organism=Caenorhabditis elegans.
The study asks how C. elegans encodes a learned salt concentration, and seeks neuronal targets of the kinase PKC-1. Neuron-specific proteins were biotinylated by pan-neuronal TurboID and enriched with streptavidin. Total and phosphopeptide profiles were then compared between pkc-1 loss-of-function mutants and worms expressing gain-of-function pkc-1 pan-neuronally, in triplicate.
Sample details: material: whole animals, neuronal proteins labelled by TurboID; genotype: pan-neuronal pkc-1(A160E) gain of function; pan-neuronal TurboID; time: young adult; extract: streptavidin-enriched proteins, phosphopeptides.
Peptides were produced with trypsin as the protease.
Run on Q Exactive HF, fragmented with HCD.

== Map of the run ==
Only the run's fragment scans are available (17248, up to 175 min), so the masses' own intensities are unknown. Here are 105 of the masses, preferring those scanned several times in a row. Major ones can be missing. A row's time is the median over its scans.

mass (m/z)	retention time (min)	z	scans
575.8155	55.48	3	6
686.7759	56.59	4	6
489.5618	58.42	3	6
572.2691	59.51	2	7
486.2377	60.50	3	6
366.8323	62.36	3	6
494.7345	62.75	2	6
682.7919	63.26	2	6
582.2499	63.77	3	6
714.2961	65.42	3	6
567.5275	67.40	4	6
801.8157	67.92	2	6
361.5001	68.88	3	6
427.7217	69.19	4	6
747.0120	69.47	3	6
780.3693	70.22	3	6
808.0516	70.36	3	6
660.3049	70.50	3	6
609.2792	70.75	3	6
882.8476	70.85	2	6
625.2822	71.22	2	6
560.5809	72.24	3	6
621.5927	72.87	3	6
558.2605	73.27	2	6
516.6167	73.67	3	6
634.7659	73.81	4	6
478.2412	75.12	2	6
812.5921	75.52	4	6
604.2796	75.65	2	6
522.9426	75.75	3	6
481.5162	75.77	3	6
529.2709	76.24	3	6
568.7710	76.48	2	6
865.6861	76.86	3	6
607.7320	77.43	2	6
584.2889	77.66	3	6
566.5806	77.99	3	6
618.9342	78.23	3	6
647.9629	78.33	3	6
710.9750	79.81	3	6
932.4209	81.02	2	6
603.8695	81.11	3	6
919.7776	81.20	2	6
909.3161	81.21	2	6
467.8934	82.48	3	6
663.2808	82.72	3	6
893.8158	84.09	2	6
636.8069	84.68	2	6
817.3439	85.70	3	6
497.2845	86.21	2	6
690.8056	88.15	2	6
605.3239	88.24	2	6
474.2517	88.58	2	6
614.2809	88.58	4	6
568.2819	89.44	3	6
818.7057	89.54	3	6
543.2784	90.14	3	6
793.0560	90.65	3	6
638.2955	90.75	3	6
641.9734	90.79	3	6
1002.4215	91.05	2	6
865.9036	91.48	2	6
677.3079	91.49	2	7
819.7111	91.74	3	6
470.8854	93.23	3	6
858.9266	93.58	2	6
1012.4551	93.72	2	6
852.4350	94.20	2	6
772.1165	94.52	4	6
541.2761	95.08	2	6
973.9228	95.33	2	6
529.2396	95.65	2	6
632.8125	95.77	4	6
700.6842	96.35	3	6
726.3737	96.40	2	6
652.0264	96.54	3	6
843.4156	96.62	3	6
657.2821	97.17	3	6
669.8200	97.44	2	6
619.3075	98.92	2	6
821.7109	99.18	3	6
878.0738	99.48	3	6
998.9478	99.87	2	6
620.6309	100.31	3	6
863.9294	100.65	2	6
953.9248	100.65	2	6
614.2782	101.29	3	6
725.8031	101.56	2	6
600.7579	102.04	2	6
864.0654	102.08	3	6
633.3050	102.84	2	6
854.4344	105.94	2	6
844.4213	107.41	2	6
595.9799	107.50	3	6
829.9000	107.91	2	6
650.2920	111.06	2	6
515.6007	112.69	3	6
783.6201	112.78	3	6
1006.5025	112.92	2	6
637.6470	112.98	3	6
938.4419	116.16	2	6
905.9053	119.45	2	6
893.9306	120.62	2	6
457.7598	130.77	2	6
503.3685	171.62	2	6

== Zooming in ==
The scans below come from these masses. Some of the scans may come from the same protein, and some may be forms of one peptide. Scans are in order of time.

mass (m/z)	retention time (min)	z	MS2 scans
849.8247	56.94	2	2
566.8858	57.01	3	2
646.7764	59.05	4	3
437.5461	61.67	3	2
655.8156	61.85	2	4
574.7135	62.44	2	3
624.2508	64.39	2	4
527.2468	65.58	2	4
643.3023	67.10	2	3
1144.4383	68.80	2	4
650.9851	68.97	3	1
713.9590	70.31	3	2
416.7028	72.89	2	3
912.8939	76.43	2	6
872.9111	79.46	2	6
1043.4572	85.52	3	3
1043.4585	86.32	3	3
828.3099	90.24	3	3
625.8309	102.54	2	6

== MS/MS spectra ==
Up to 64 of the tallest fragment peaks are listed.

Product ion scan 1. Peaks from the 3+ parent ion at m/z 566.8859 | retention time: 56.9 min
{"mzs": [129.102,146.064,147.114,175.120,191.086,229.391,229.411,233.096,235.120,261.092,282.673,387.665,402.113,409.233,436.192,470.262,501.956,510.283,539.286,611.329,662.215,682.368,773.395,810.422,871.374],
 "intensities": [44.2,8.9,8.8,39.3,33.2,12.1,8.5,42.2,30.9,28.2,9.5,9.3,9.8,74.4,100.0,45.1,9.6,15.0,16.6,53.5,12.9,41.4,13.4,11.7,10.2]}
Peak annotations: 175.120 y(1) | 409.233 y(3) | 510.283 y(4) | 611.329 y(5) | 682.368 y(6) | 810.422 y(7) | 662.215 b(7)-H3PO4
Sequence: MS[Phospho]SGSDDEQATTPHR - 45%; MSS[Phospho]GSDDEQATTPHR - 35%; MSSGS[Phospho]DDEQATTPHR - 15%
The site of the modification is ambiguous.

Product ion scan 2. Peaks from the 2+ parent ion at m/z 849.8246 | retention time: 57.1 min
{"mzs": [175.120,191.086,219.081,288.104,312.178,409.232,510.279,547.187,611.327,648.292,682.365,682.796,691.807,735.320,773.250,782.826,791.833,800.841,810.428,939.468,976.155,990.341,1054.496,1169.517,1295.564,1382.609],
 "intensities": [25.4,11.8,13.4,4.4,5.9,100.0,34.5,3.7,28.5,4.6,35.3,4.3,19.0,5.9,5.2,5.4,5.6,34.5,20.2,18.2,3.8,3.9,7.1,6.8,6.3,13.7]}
Peak annotations: 175.120 y(1) | 312.178 y(2) | 409.232 y(3) | 510.279 y(4) | 611.327 y(5) | 682.365 y(6) | 810.428 y(7) | 939.468 y(8) | 1054.496 y(9) | 1169.517 y(10) | 219.081 b(2) | 1295.564 y(12)-H3PO4 | 648.292 y(12)-H3PO4²⁺ | 1382.609 y(13)-H3PO4 | 691.807 y(13)-H3PO4²⁺ | 735.320 y(14)-H3PO4²⁺ | 288.104 b(3)-H2O | 547.187 b(6)-H3PO4 | 990.341 b(10)-H3PO4 | 191.086 a(2) | 800.841 precursor-H3PO4²⁺
Sequence: MSSGS[Phospho]DDEQATTPHR - 90%; MSS[Phospho]GSDDEQATTPHR - 10%
The site of the modification is ambiguous.

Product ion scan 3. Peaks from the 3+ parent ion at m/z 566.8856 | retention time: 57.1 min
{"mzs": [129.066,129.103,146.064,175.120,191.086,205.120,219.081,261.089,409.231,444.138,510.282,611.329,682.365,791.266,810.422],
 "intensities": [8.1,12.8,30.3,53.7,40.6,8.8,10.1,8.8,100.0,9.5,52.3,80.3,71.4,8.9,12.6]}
Peak annotations: 175.120 y(1) | 409.231 y(3) | 205.120 y(3)²⁺ | 510.282 y(4) | 611.329 y(5) | 682.365 y(6) | 810.422 y(7) | 219.081 b(2) | 191.086 a(2)
Sequence: MSS[Phospho]GSDDEQATTPHR - 45%; MSSGS[Phospho]DDEQATTPHR - 40%; MS[Phospho]SGSDDEQATTPHR - 15%
The site of the modification is ambiguous.

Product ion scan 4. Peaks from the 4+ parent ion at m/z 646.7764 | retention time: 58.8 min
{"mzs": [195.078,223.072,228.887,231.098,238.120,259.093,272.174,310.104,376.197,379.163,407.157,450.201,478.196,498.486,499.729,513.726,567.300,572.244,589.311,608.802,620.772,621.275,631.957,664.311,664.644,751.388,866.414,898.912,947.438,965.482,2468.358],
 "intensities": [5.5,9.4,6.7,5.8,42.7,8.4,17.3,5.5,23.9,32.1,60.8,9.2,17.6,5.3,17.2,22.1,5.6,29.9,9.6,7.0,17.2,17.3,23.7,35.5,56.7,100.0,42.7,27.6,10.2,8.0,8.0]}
Peak annotations: 272.174 y(2) | 567.300 y(5) | 751.388 y(7) | 376.197 y(7)²⁺ | 866.414 y(8) | 965.482 y(9) | 608.802 y(11)²⁺ | 898.912 y(17)²⁺ | 947.438 y(18)²⁺ | 631.957 y(18)³⁺ | 664.311 y(19)³⁺ | 259.093 b(2) | 231.098 a(2) | 664.644 y(19)³⁺ 13C
Sequence: EES[Phospho]PAPPPGSHSDNHVDPSASHPR - 90%

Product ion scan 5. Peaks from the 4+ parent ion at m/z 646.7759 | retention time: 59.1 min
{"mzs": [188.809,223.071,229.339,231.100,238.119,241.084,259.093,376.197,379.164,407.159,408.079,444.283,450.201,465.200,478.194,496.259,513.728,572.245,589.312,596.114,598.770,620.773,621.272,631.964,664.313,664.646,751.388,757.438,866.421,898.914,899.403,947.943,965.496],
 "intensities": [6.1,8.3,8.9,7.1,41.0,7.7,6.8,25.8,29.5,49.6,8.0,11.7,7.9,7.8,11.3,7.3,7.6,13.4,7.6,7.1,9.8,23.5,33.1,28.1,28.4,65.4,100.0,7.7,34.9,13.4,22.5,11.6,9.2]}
The same precursor as scan 4 and at about the same time. Shared peaks include scan 4's b(2), y(7), y(7)²⁺, y(8), y(9), y(17)²⁺, y(18)³⁺ and y(19)³⁺.
Peak annotations: 496.259 y(4) | 751.388 y(7) | 376.197 y(7)²⁺ | 866.421 y(8) | 965.496 y(9) | 898.914 y(17)²⁺ | 631.964 y(18)³⁺ | 664.313 y(19)³⁺ | 259.093 b(2) | 241.084 b(2)-H2O | 408.079 b(3)-H2O | 231.100 a(2) | 664.646 y(19)³⁺ 13C
Sequence: EES[Phospho]PAPPPGSHSDNHVDPSASHPR - 90%

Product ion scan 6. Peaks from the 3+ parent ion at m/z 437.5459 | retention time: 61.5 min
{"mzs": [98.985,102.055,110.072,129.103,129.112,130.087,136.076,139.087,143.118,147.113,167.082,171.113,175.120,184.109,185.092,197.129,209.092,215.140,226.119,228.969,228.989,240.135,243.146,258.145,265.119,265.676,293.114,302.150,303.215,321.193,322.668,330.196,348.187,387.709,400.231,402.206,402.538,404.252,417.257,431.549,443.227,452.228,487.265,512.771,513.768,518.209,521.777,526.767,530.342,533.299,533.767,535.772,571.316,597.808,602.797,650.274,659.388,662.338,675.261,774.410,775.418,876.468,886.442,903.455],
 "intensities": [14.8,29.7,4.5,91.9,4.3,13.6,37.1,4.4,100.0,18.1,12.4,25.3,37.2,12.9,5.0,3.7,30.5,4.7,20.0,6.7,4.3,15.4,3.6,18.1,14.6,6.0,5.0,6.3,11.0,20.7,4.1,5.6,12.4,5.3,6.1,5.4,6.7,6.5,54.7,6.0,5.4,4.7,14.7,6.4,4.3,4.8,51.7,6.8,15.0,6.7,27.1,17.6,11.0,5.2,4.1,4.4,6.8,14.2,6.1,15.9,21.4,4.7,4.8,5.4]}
Peak annotations: 147.113 y(1) | 404.252 y(3) | 533.299 y(4) | 662.338 y(5) | 775.418 y(6) | 876.468 y(7) | 487.265 y(8)²⁺ | 171.113 b(2) | 129.103 y(1)-H2O | 130.087 y(1)-NH3 | 258.145 y(2)-H2O | 322.668 y(5)-H2O²⁺ | 521.777 y(9)-H3PO4²⁺ | 571.316 y(10)-H3PO4²⁺ | 240.135 b(3)-H3PO4 | 143.118 a(2) | 102.055 imm. E
Sequence: AVS[Phospho]PTLEEKEK - 99%

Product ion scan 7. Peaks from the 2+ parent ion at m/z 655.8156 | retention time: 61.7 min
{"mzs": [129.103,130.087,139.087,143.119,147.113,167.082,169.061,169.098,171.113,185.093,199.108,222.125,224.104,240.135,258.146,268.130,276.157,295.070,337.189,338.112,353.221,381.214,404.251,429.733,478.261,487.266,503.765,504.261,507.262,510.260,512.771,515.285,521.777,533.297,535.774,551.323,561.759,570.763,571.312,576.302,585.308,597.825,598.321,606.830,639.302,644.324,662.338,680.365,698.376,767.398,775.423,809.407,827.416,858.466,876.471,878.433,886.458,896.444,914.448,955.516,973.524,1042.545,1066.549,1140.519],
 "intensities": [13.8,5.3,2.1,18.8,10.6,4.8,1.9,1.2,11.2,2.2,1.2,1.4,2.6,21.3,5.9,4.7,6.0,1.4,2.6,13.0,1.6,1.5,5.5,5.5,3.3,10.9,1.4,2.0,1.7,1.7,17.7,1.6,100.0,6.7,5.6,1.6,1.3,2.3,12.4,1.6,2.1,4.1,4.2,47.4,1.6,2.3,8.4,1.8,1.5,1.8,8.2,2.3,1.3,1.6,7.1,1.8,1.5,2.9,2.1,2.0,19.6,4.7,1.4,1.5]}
The same neutral mass as scan 6, in a different charge state and at about the same time. Recurring here: that scan's b(2), y(1), y(3), y(4), y(5), y(6), y(7) and y(8)²⁺.
Peak annotations: 147.113 y(1) | 276.157 y(2) | 404.251 y(3) | 533.297 y(4) | 662.338 y(5) | 775.423 y(6) | 876.471 y(7) | 973.524 y(8) | 487.266 y(8)²⁺ | 1140.519 y(9) | 570.763 y(9)²⁺ | 171.113 b(2) | 338.112 b(3) | 129.103 y(1)-H2O | 130.087 y(1)-NH3 | 258.146 y(2)-H2O | 515.285 y(4)-H2O | 644.324 y(5)-H2O | 858.466 y(7)-H2O | 429.733 y(7)-H2O²⁺ | 955.516 y(8)-H2O | 478.261 y(8)-H2O²⁺ | 1042.545 y(9)-H3PO4 | 521.777 y(9)-H3PO4²⁺ | 561.759 y(9)-H2O²⁺ | 571.312 y(10)-H3PO4²⁺ | 240.135 b(3)-H3PO4 | 337.189 b(4)-H3PO4 | 551.323 b(6)-H3PO4 | 680.365 b(7)-H3PO4 | 809.407 b(8)-H3PO4 | 1066.549 b(10)-H3PO4 | 143.119 a(2) | 606.830 precursor-H3PO4²⁺ | 199.108 internal PT | 698.376 internal PTLEEK
Sequence: AVS[Phospho]PTLEEKEK - 99%

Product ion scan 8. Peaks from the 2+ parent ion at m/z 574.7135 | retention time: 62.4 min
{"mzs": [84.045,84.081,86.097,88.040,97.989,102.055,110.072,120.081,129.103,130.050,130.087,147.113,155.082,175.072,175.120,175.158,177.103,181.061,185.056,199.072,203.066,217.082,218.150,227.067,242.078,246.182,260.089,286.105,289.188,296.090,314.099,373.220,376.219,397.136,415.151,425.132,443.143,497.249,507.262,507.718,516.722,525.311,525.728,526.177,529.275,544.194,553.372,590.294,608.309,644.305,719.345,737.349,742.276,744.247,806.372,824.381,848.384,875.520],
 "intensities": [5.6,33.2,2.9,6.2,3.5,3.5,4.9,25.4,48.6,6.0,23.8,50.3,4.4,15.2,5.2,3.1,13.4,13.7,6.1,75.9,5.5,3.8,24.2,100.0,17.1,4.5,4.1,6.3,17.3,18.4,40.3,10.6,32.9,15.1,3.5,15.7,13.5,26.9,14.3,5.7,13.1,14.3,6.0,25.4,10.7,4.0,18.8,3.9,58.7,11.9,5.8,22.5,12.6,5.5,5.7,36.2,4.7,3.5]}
Peak annotations: 147.113 y(1) | 218.150 y(2) | 289.188 y(3) | 376.219 y(4) | 507.262 y(5) | 608.309 y(6) | 737.349 y(7) | 824.381 y(8) | 129.103 y(1)-H2O | 130.087 y(1)-NH3 | 590.294 y(6)-H2O | 719.345 y(7)-H2O | 806.372 y(8)-H2O | 227.067 b(2)-H3PO4 | 314.099 b(3)-H3PO4 | 443.143 b(4)-H3PO4 | 544.194 b(5)-H3PO4 | 525.728 precursor-H3PO4²⁺ | 175.072 internal DS-CO | 185.056 internal DS-H2O | 199.072 internal SE-H2O | 203.066 internal DS | 217.082 internal SE | 84.045 imm. E-H2O | 84.081 imm. K-NH3 | 88.040 imm. D | 102.055 imm. E
Sequence: [Acetyl]-S[Phospho]DSETMSAAK - 90%; [Acetyl]-SDS[Phospho]ETMSAAK - 5%
The site of the modification is ambiguous.

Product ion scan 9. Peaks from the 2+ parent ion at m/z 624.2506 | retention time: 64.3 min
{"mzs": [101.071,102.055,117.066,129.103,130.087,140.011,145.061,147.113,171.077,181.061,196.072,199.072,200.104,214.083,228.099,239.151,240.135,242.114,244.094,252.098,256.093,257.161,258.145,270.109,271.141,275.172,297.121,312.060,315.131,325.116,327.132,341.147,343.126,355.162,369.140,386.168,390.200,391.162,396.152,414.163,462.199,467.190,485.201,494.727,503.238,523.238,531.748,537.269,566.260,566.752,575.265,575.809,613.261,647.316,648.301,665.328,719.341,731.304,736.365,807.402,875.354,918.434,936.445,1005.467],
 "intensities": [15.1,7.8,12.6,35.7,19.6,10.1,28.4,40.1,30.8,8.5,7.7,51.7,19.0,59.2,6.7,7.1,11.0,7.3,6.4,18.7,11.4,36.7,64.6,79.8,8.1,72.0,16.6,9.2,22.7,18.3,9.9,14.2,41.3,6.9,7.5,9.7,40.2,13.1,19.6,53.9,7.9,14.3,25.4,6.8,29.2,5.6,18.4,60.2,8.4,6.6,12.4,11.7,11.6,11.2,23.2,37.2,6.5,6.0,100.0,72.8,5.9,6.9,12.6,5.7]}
Peak annotations: 147.113 y(1) | 275.172 y(2) | 390.200 y(3) | 537.269 y(4) | 665.328 y(5) | 736.365 y(6) | 807.402 y(7) | 936.445 y(8) | 145.061 b(2) | 312.060 b(3) | 129.103 y(1)-H2O | 130.087 y(1)-NH3 | 257.161 y(2)-H2O | 258.145 y(2)-NH3 | 647.316 y(5)-H2O | 648.301 y(5)-NH3 | 719.341 y(6)-NH3 | 918.434 y(8)-H2O | 1005.467 y(9)-H3PO4 | 503.238 y(9)-H3PO4²⁺ | 531.748 y(10)-H3PO4²⁺ | 214.083 b(3)-H3PO4 | 343.126 b(4)-H3PO4 | 414.163 b(5)-H3PO4 | 485.201 b(6)-H3PO4 | 613.261 b(7)-H3PO4 | 875.354 b(9)-H3PO4 | 117.066 a(2) | 575.265 precursor-H3PO4²⁺ | 200.104 internal AQ | 244.094 internal DQ | 271.141 internal AAQ | 391.162 internal QFD | 462.199 internal AQFD | 101.071 imm. Q | 102.055 imm. E
Sequence: SGS[Phospho]EAAQFDQK - 99%

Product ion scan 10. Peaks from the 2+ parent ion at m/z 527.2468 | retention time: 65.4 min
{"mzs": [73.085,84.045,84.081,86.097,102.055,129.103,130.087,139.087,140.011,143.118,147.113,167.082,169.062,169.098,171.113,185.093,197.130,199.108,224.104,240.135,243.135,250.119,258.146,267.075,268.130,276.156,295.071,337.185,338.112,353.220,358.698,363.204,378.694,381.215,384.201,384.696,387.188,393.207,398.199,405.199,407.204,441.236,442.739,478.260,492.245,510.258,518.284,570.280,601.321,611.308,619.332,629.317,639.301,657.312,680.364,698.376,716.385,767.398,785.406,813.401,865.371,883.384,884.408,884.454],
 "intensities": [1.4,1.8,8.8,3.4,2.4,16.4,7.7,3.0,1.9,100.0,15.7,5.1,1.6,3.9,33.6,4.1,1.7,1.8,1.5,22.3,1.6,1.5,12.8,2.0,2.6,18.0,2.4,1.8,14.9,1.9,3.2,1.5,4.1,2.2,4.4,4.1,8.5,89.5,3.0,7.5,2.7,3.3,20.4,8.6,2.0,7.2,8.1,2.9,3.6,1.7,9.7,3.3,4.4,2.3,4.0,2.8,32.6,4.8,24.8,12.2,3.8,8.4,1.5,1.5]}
Against scan 6, the neutral mass is about 257.14 Da lighter. Recurring here: scan 6's b(2) and y(1). Shifted by that mass, divided by the ion's charge: that scan's y(4) to 276.156 (y(2) here), y(5) to 405.199 (y(3) here), y(6) to 518.284 (y(4) here), y(7) to 619.332 (y(5) here), y(8)²⁺ to 358.698 (y(6)²⁺ here).
Peak annotations: 147.113 y(1) | 276.156 y(2) | 405.199 y(3) | 518.284 y(4) | 619.332 y(5) | 716.385 y(6) | 358.698 y(6)²⁺ | 883.384 y(7) | 171.113 b(2) | 338.112 b(3) | 129.103 y(1)-H2O | 130.087 y(1)-NH3 | 258.146 y(2)-H2O | 387.188 y(3)-H2O | 601.321 y(5)-H2O | 698.376 y(6)-H2O | 785.406 y(7)-H3PO4 | 865.371 y(7)-H2O | 393.207 y(7)-H3PO4²⁺ | 442.739 y(8)-H3PO4²⁺ | 240.135 b(3)-H3PO4 | 337.185 b(4)-H3PO4 | 680.364 b(7)-H3PO4 | 143.118 a(2) | 478.260 precursor-H3PO4²⁺ | 199.108 internal PT | 243.135 internal LE | 267.075 internal VS[Phospho] | 441.236 internal PTLE | 570.280 internal PTLEE | 84.045 imm. E-H2O | 84.081 imm. K-NH3 | 86.097 imm. L/I | 102.055 imm. E
Sequence: AVS[Phospho]PTLEEK - 99%

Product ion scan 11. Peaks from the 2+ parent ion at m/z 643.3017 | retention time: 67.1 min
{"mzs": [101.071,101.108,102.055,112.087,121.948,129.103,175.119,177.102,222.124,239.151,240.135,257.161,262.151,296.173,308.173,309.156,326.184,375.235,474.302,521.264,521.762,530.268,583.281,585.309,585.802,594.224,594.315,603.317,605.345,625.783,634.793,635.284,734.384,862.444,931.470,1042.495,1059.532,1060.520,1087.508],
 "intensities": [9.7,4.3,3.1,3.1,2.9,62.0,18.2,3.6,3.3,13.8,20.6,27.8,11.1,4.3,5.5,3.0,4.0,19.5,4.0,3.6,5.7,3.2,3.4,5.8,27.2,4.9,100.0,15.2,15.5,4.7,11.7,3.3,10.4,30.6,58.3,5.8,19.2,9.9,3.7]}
Peak annotations: 175.119 y(1) | 262.151 y(2) | 375.235 y(3) | 474.302 y(4) | 605.345 y(5) | 734.384 y(6) | 862.444 y(7) | 257.161 b(2) | 931.470 y(8)-H3PO4 | 1059.532 y(9)-H3PO4 | 530.268 y(9)-H3PO4²⁺ | 239.151 b(2)-H2O | 240.135 b(2)-NH3 | 326.184 b(3)-H3PO4 | 583.281 b(5)-H3PO4 | 101.108 a(1) | 594.315 precursor-H3PO4²⁺ | 634.793 precursor-NH3²⁺ | 101.071 imm. Q | 102.055 imm. E | 112.087 imm. R-NH3
Sequence: KQS[Phospho]QEMVLSR - 99%

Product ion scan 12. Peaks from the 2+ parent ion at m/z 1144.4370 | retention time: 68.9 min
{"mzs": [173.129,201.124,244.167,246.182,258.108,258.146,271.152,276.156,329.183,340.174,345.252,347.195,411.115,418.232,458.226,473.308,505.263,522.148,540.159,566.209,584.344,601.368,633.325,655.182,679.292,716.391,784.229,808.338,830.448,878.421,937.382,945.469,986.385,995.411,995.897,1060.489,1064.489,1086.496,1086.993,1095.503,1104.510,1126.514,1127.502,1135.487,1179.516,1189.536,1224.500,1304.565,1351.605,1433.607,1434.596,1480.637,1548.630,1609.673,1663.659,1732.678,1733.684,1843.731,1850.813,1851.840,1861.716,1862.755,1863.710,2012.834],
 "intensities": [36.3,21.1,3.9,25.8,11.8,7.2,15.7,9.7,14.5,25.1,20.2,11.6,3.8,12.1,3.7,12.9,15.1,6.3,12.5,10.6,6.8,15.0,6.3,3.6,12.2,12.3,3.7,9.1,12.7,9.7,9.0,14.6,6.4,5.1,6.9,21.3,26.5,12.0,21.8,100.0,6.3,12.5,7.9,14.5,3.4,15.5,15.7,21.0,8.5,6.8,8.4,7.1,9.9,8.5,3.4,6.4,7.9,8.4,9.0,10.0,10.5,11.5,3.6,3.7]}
Peak annotations: 246.182 y(2) | 345.252 y(3) | 473.308 y(4) | 601.368 y(5) | 716.391 y(6) | 945.469 y(8) | 1060.489 y(9) | 1189.536 y(10) | 1304.565 y(11) | 1433.607 y(12) | 1548.630 y(13) | 1663.659 y(14) | 201.124 b(2) | 329.183 b(3) | 458.226 b(4) | 584.344 y(5)-NH3 | 1732.678 y(15)-H3PO4 | 1861.716 y(16)-H3PO4 | 173.129 a(2) | 1733.684 y(15)-H3PO4 13C
Sequence: SLQES[Phospho]DDEDEDDNDQQVVK - 99%

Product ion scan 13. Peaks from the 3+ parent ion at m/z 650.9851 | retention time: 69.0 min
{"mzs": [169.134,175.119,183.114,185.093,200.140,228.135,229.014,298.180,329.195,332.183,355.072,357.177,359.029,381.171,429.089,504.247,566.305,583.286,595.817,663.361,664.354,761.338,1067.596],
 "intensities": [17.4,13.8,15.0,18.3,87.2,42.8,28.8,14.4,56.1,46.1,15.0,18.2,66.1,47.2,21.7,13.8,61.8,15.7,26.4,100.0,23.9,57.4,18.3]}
Peak annotations: 175.119 y(1) | 329.195 y(3) | 761.338 y(7) | 381.171 y(7)²⁺ | 228.135 b(2) | 357.177 b(3) | 664.354 b(6) | 595.817 b(11)²⁺ | 566.305 y(6)-H3PO4 | 663.361 y(7)-H3PO4 | 332.183 y(7)-H3PO4²⁺ | 200.140 a(2)
Sequence: NLEAHVKPVSDPPAS[Phospho]PGR - 90%

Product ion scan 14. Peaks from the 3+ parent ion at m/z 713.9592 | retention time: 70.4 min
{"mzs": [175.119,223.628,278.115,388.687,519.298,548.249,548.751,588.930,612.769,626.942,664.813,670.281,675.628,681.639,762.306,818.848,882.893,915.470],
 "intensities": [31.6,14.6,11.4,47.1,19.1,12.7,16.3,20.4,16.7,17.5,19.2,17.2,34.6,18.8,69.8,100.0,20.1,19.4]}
Peak annotations: 175.119 y(1) | 223.628 y(3)²⁺ | 388.687 y(6)²⁺ | 548.249 y(9)²⁺ | 612.769 y(10)²⁺ | 670.281 y(11)²⁺ | 278.115 b(2) | 519.298 b(4) | 762.306 y(13)-H3PO4²⁺ | 818.848 y(14)-H3PO4²⁺ | 882.893 y(15)-H3PO4²⁺ | 548.751 y(9)²⁺ 13C
Sequence: YNKIS[Phospho]DDEGFDSQDRDR - 99%

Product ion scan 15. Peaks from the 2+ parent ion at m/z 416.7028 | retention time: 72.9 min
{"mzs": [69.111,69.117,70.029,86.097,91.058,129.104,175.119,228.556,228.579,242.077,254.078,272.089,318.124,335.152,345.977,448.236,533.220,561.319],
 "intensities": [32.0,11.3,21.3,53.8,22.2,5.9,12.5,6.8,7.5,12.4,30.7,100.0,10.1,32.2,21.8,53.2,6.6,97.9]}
Peak annotations: none
Sequence: none found

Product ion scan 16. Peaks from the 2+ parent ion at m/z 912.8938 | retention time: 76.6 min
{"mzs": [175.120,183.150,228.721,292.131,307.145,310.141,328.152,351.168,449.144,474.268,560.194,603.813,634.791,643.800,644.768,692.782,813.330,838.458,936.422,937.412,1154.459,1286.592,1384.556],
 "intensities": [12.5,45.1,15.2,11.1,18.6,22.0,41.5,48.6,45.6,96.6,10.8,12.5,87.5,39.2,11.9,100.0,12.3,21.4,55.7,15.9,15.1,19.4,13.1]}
Peak annotations: 175.120 y(1) | 474.268 y(4) | 936.422 y(8) | 1384.556 y(12) | 692.782 y(12)²⁺ | 328.152 b(3) | 1286.592 y(12)-H3PO4 | 643.800 y(12)-H3PO4²⁺ | 310.141 b(3)-H2O | 449.144 internal PPSS[Phospho]
Sequence: [Acetyl]-STPIPPSS[Phospho]PPST[Phospho]PTTR - 55%; [Acetyl]-STPIPPSS[Phospho]PPS[Phospho]TPTTR - 20%; [Acetyl]-STPIPPS[Phospho]SPPST[Phospho]PTTR - 10%
The site of the modification is ambiguous.

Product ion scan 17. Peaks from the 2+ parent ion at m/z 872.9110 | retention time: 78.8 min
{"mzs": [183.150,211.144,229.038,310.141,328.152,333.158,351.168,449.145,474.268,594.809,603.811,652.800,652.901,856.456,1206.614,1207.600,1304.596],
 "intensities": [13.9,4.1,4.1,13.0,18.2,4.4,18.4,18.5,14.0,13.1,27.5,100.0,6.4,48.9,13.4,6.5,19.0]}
Peak annotations: 474.268 y(4) | 856.456 y(8) | 1304.596 y(12) | 652.800 y(12)²⁺ | 328.152 b(3) | 1206.614 y(12)-H3PO4 | 603.811 y(12)-H3PO4²⁺ | 310.141 b(3)-H2O | 183.150 internal PI-CO | 211.144 internal PI | 449.145 internal PPSS[Phospho]
Sequence: [Acetyl]-STPIPPSS[Phospho]PPSTPTTR - 75%; [Acetyl]-STPIPPS[Phospho]SPPSTPTTR - 15%
The site of the modification is ambiguous.

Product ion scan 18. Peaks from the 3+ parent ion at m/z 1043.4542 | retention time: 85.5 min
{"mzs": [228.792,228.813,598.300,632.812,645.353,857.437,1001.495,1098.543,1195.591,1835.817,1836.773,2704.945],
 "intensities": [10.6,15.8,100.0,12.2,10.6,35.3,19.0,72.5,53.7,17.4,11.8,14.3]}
Peak annotations: 645.353 y(5) | 857.437 y(7) | 1001.495 y(9) | 1098.543 y(10) | 1195.591 y(11) | 598.300 y(11)²⁺ | 632.812 y(12)-H3PO4²⁺ | 1835.817 b(18)-H3PO4
Sequence: KPVESAEESSATDYNSAS[Phospho]PPGSPDEEVLR - 40%; KPVES[Phospho]AEESSATDYNSASPPGSPDEEVLR - 5%
The site of the modification is ambiguous.

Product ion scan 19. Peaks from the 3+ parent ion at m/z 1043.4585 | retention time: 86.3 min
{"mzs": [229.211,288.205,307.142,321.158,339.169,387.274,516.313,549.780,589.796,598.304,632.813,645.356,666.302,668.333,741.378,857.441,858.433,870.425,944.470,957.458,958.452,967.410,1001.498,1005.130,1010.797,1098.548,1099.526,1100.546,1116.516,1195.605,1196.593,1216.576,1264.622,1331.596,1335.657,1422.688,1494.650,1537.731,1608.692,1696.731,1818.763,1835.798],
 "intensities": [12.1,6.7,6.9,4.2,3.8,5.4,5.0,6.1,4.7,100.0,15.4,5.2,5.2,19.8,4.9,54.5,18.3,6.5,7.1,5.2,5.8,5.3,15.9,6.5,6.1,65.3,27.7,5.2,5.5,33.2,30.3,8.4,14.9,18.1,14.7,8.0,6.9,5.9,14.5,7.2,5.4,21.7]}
Peak annotations: 288.205 y(2) | 387.274 y(3) | 516.313 y(4) | 645.356 y(5) | 857.441 y(7) | 944.470 y(8) | 1001.498 y(9) | 1098.548 y(10) | 549.780 y(10)²⁺ | 1195.605 y(11) | 598.304 y(11)²⁺ | 741.378 b(7) | 870.425 b(8) | 957.458 b(9) | 1216.576 b(12) | 1331.596 b(13) | 666.302 b(13)²⁺ | 1494.650 b(14) | 1608.692 b(15) | 589.796 y(11)-NH3²⁺ | 1264.622 y(12)-H3PO4 | 632.813 y(12)-H3PO4²⁺ | 1335.657 y(13)-H3PO4 | 668.333 y(13)-H3PO4²⁺ | 1422.688 y(14)-H3PO4 | 958.452 y(18)-H3PO4²⁺ | 1835.798 b(18)-H3PO4 | 1010.797 precursor-H3PO4³⁺ | 339.169 internal PPGS
Sequence: KPVESAEESSATDYNSAS[Phospho]PPGSPDEEVLR - 99%

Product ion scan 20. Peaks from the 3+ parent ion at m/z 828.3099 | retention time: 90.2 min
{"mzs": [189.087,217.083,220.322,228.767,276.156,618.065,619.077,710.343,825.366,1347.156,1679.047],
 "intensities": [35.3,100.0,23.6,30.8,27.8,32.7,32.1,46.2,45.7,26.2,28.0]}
Peak annotations: 276.156 y(2) | 710.343 y(6) | 825.366 y(7) | 217.083 b(2) | 189.087 a(2)
Sequence: SEIDKS[Phospho]DDDDDDDIDTAFDEK - 60%

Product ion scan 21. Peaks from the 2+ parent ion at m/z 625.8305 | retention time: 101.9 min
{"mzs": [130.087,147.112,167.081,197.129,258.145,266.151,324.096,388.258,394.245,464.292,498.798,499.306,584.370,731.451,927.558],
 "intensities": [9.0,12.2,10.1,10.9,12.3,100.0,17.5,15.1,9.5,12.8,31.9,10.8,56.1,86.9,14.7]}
Peak annotations: 147.112 y(1) | 388.258 y(3) | 584.370 y(5) | 731.451 y(6) | 927.558 y(8) | 464.292 y(8)²⁺ | 324.096 b(3) | 130.087 y(1)-NH3 | 258.145 y(2)-NH3 | 498.798 y(9)-H3PO4²⁺ | 197.129 internal PV
Sequence: VGS[Phospho]PVFPVIQK - 99%

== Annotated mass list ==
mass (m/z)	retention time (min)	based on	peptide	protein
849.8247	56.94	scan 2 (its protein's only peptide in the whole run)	MSSGS[Phospho]DDEQATTPHR (site uncertain)	nhr-1 (rests on one peptide)
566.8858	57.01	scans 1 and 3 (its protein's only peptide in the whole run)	MSS[Phospho]GSDDEQATTPHR (site uncertain)	nhr-1 (rests on one peptide)
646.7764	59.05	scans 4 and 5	EES[Phospho]PAPPPGSHSDNHVDPSASHPR	dyci-1
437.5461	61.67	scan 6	AVS[Phospho]PTLEEKEK	C06A12.3
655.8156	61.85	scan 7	AVS[Phospho]PTLEEKEK	C06A12.3
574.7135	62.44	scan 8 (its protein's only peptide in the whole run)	[Acetyl]-S[Phospho]DSETMSAAK (site uncertain)	ZK1307.1 (rests on one peptide)
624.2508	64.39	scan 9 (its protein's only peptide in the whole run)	SGS[Phospho]EAAQFDQK	mlc-1 (or a close relative) (rests on one peptide)
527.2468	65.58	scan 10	AVS[Phospho]PTLEEK	C06A12.3
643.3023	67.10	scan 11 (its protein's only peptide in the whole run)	KQS[Phospho]QEMVLSR	C35A11.4 (rests on one peptide)
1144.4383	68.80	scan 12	SLQES[Phospho]DDEDEDDNDQQVVK	SRP54-type proteins GTP-binding domain-containing protein (G4RYA5)
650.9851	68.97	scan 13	NLEAHVKPVSDPPAS[Phospho]PGR	C34F6.9
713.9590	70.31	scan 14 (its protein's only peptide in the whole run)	YNKIS[Phospho]DDEGFDSQDRDR	BAT2 N-terminal domain-containing protein (Q9GZI0) (rests on one peptide)
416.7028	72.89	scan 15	unknown	-
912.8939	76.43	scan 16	[Acetyl]-STPIPPSS[Phospho]PPST[Phospho]PTTR (site uncertain)	C06A12.3
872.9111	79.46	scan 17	[Acetyl]-STPIPPSS[Phospho]PPSTPTTR (site uncertain)	C06A12.3
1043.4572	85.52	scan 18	KPVESAEESSATDYNSAS[Phospho]PPGSPDEEVLR (only a guess)	SRP54-type proteins GTP-binding domain-containing protein (G4RYA5), if the peptide is right
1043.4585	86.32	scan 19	KPVESAEESSATDYNSAS[Phospho]PPGSPDEEVLR	SRP54-type proteins GTP-binding domain-containing protein (G4RYA5)
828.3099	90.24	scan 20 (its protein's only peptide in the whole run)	SEIDKS[Phospho]DDDDDDDIDTAFDEK (uncertain)	smu-2, if the peptide is right (rests on one peptide)
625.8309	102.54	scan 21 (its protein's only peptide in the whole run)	VGS[Phospho]PVFPVIQK	farl-11 (rests on one peptide)

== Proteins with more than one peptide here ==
- Scans 6, 7, 10, 16 and 17: 3 peptides of GSKIP domain-containing protein (C06A12.3, Q9XU41). These scans cover residues 2-17 and 80-90 of its 253 residues.
- Scans 12 and 19: 2 peptides of SRP54-type proteins GTP-binding domain-containing protein (CELE_F38A1.8, G4RYA5). These scans cover residues 180-208 and 291-309 of its 625 residues. Scan 18 may belong here too.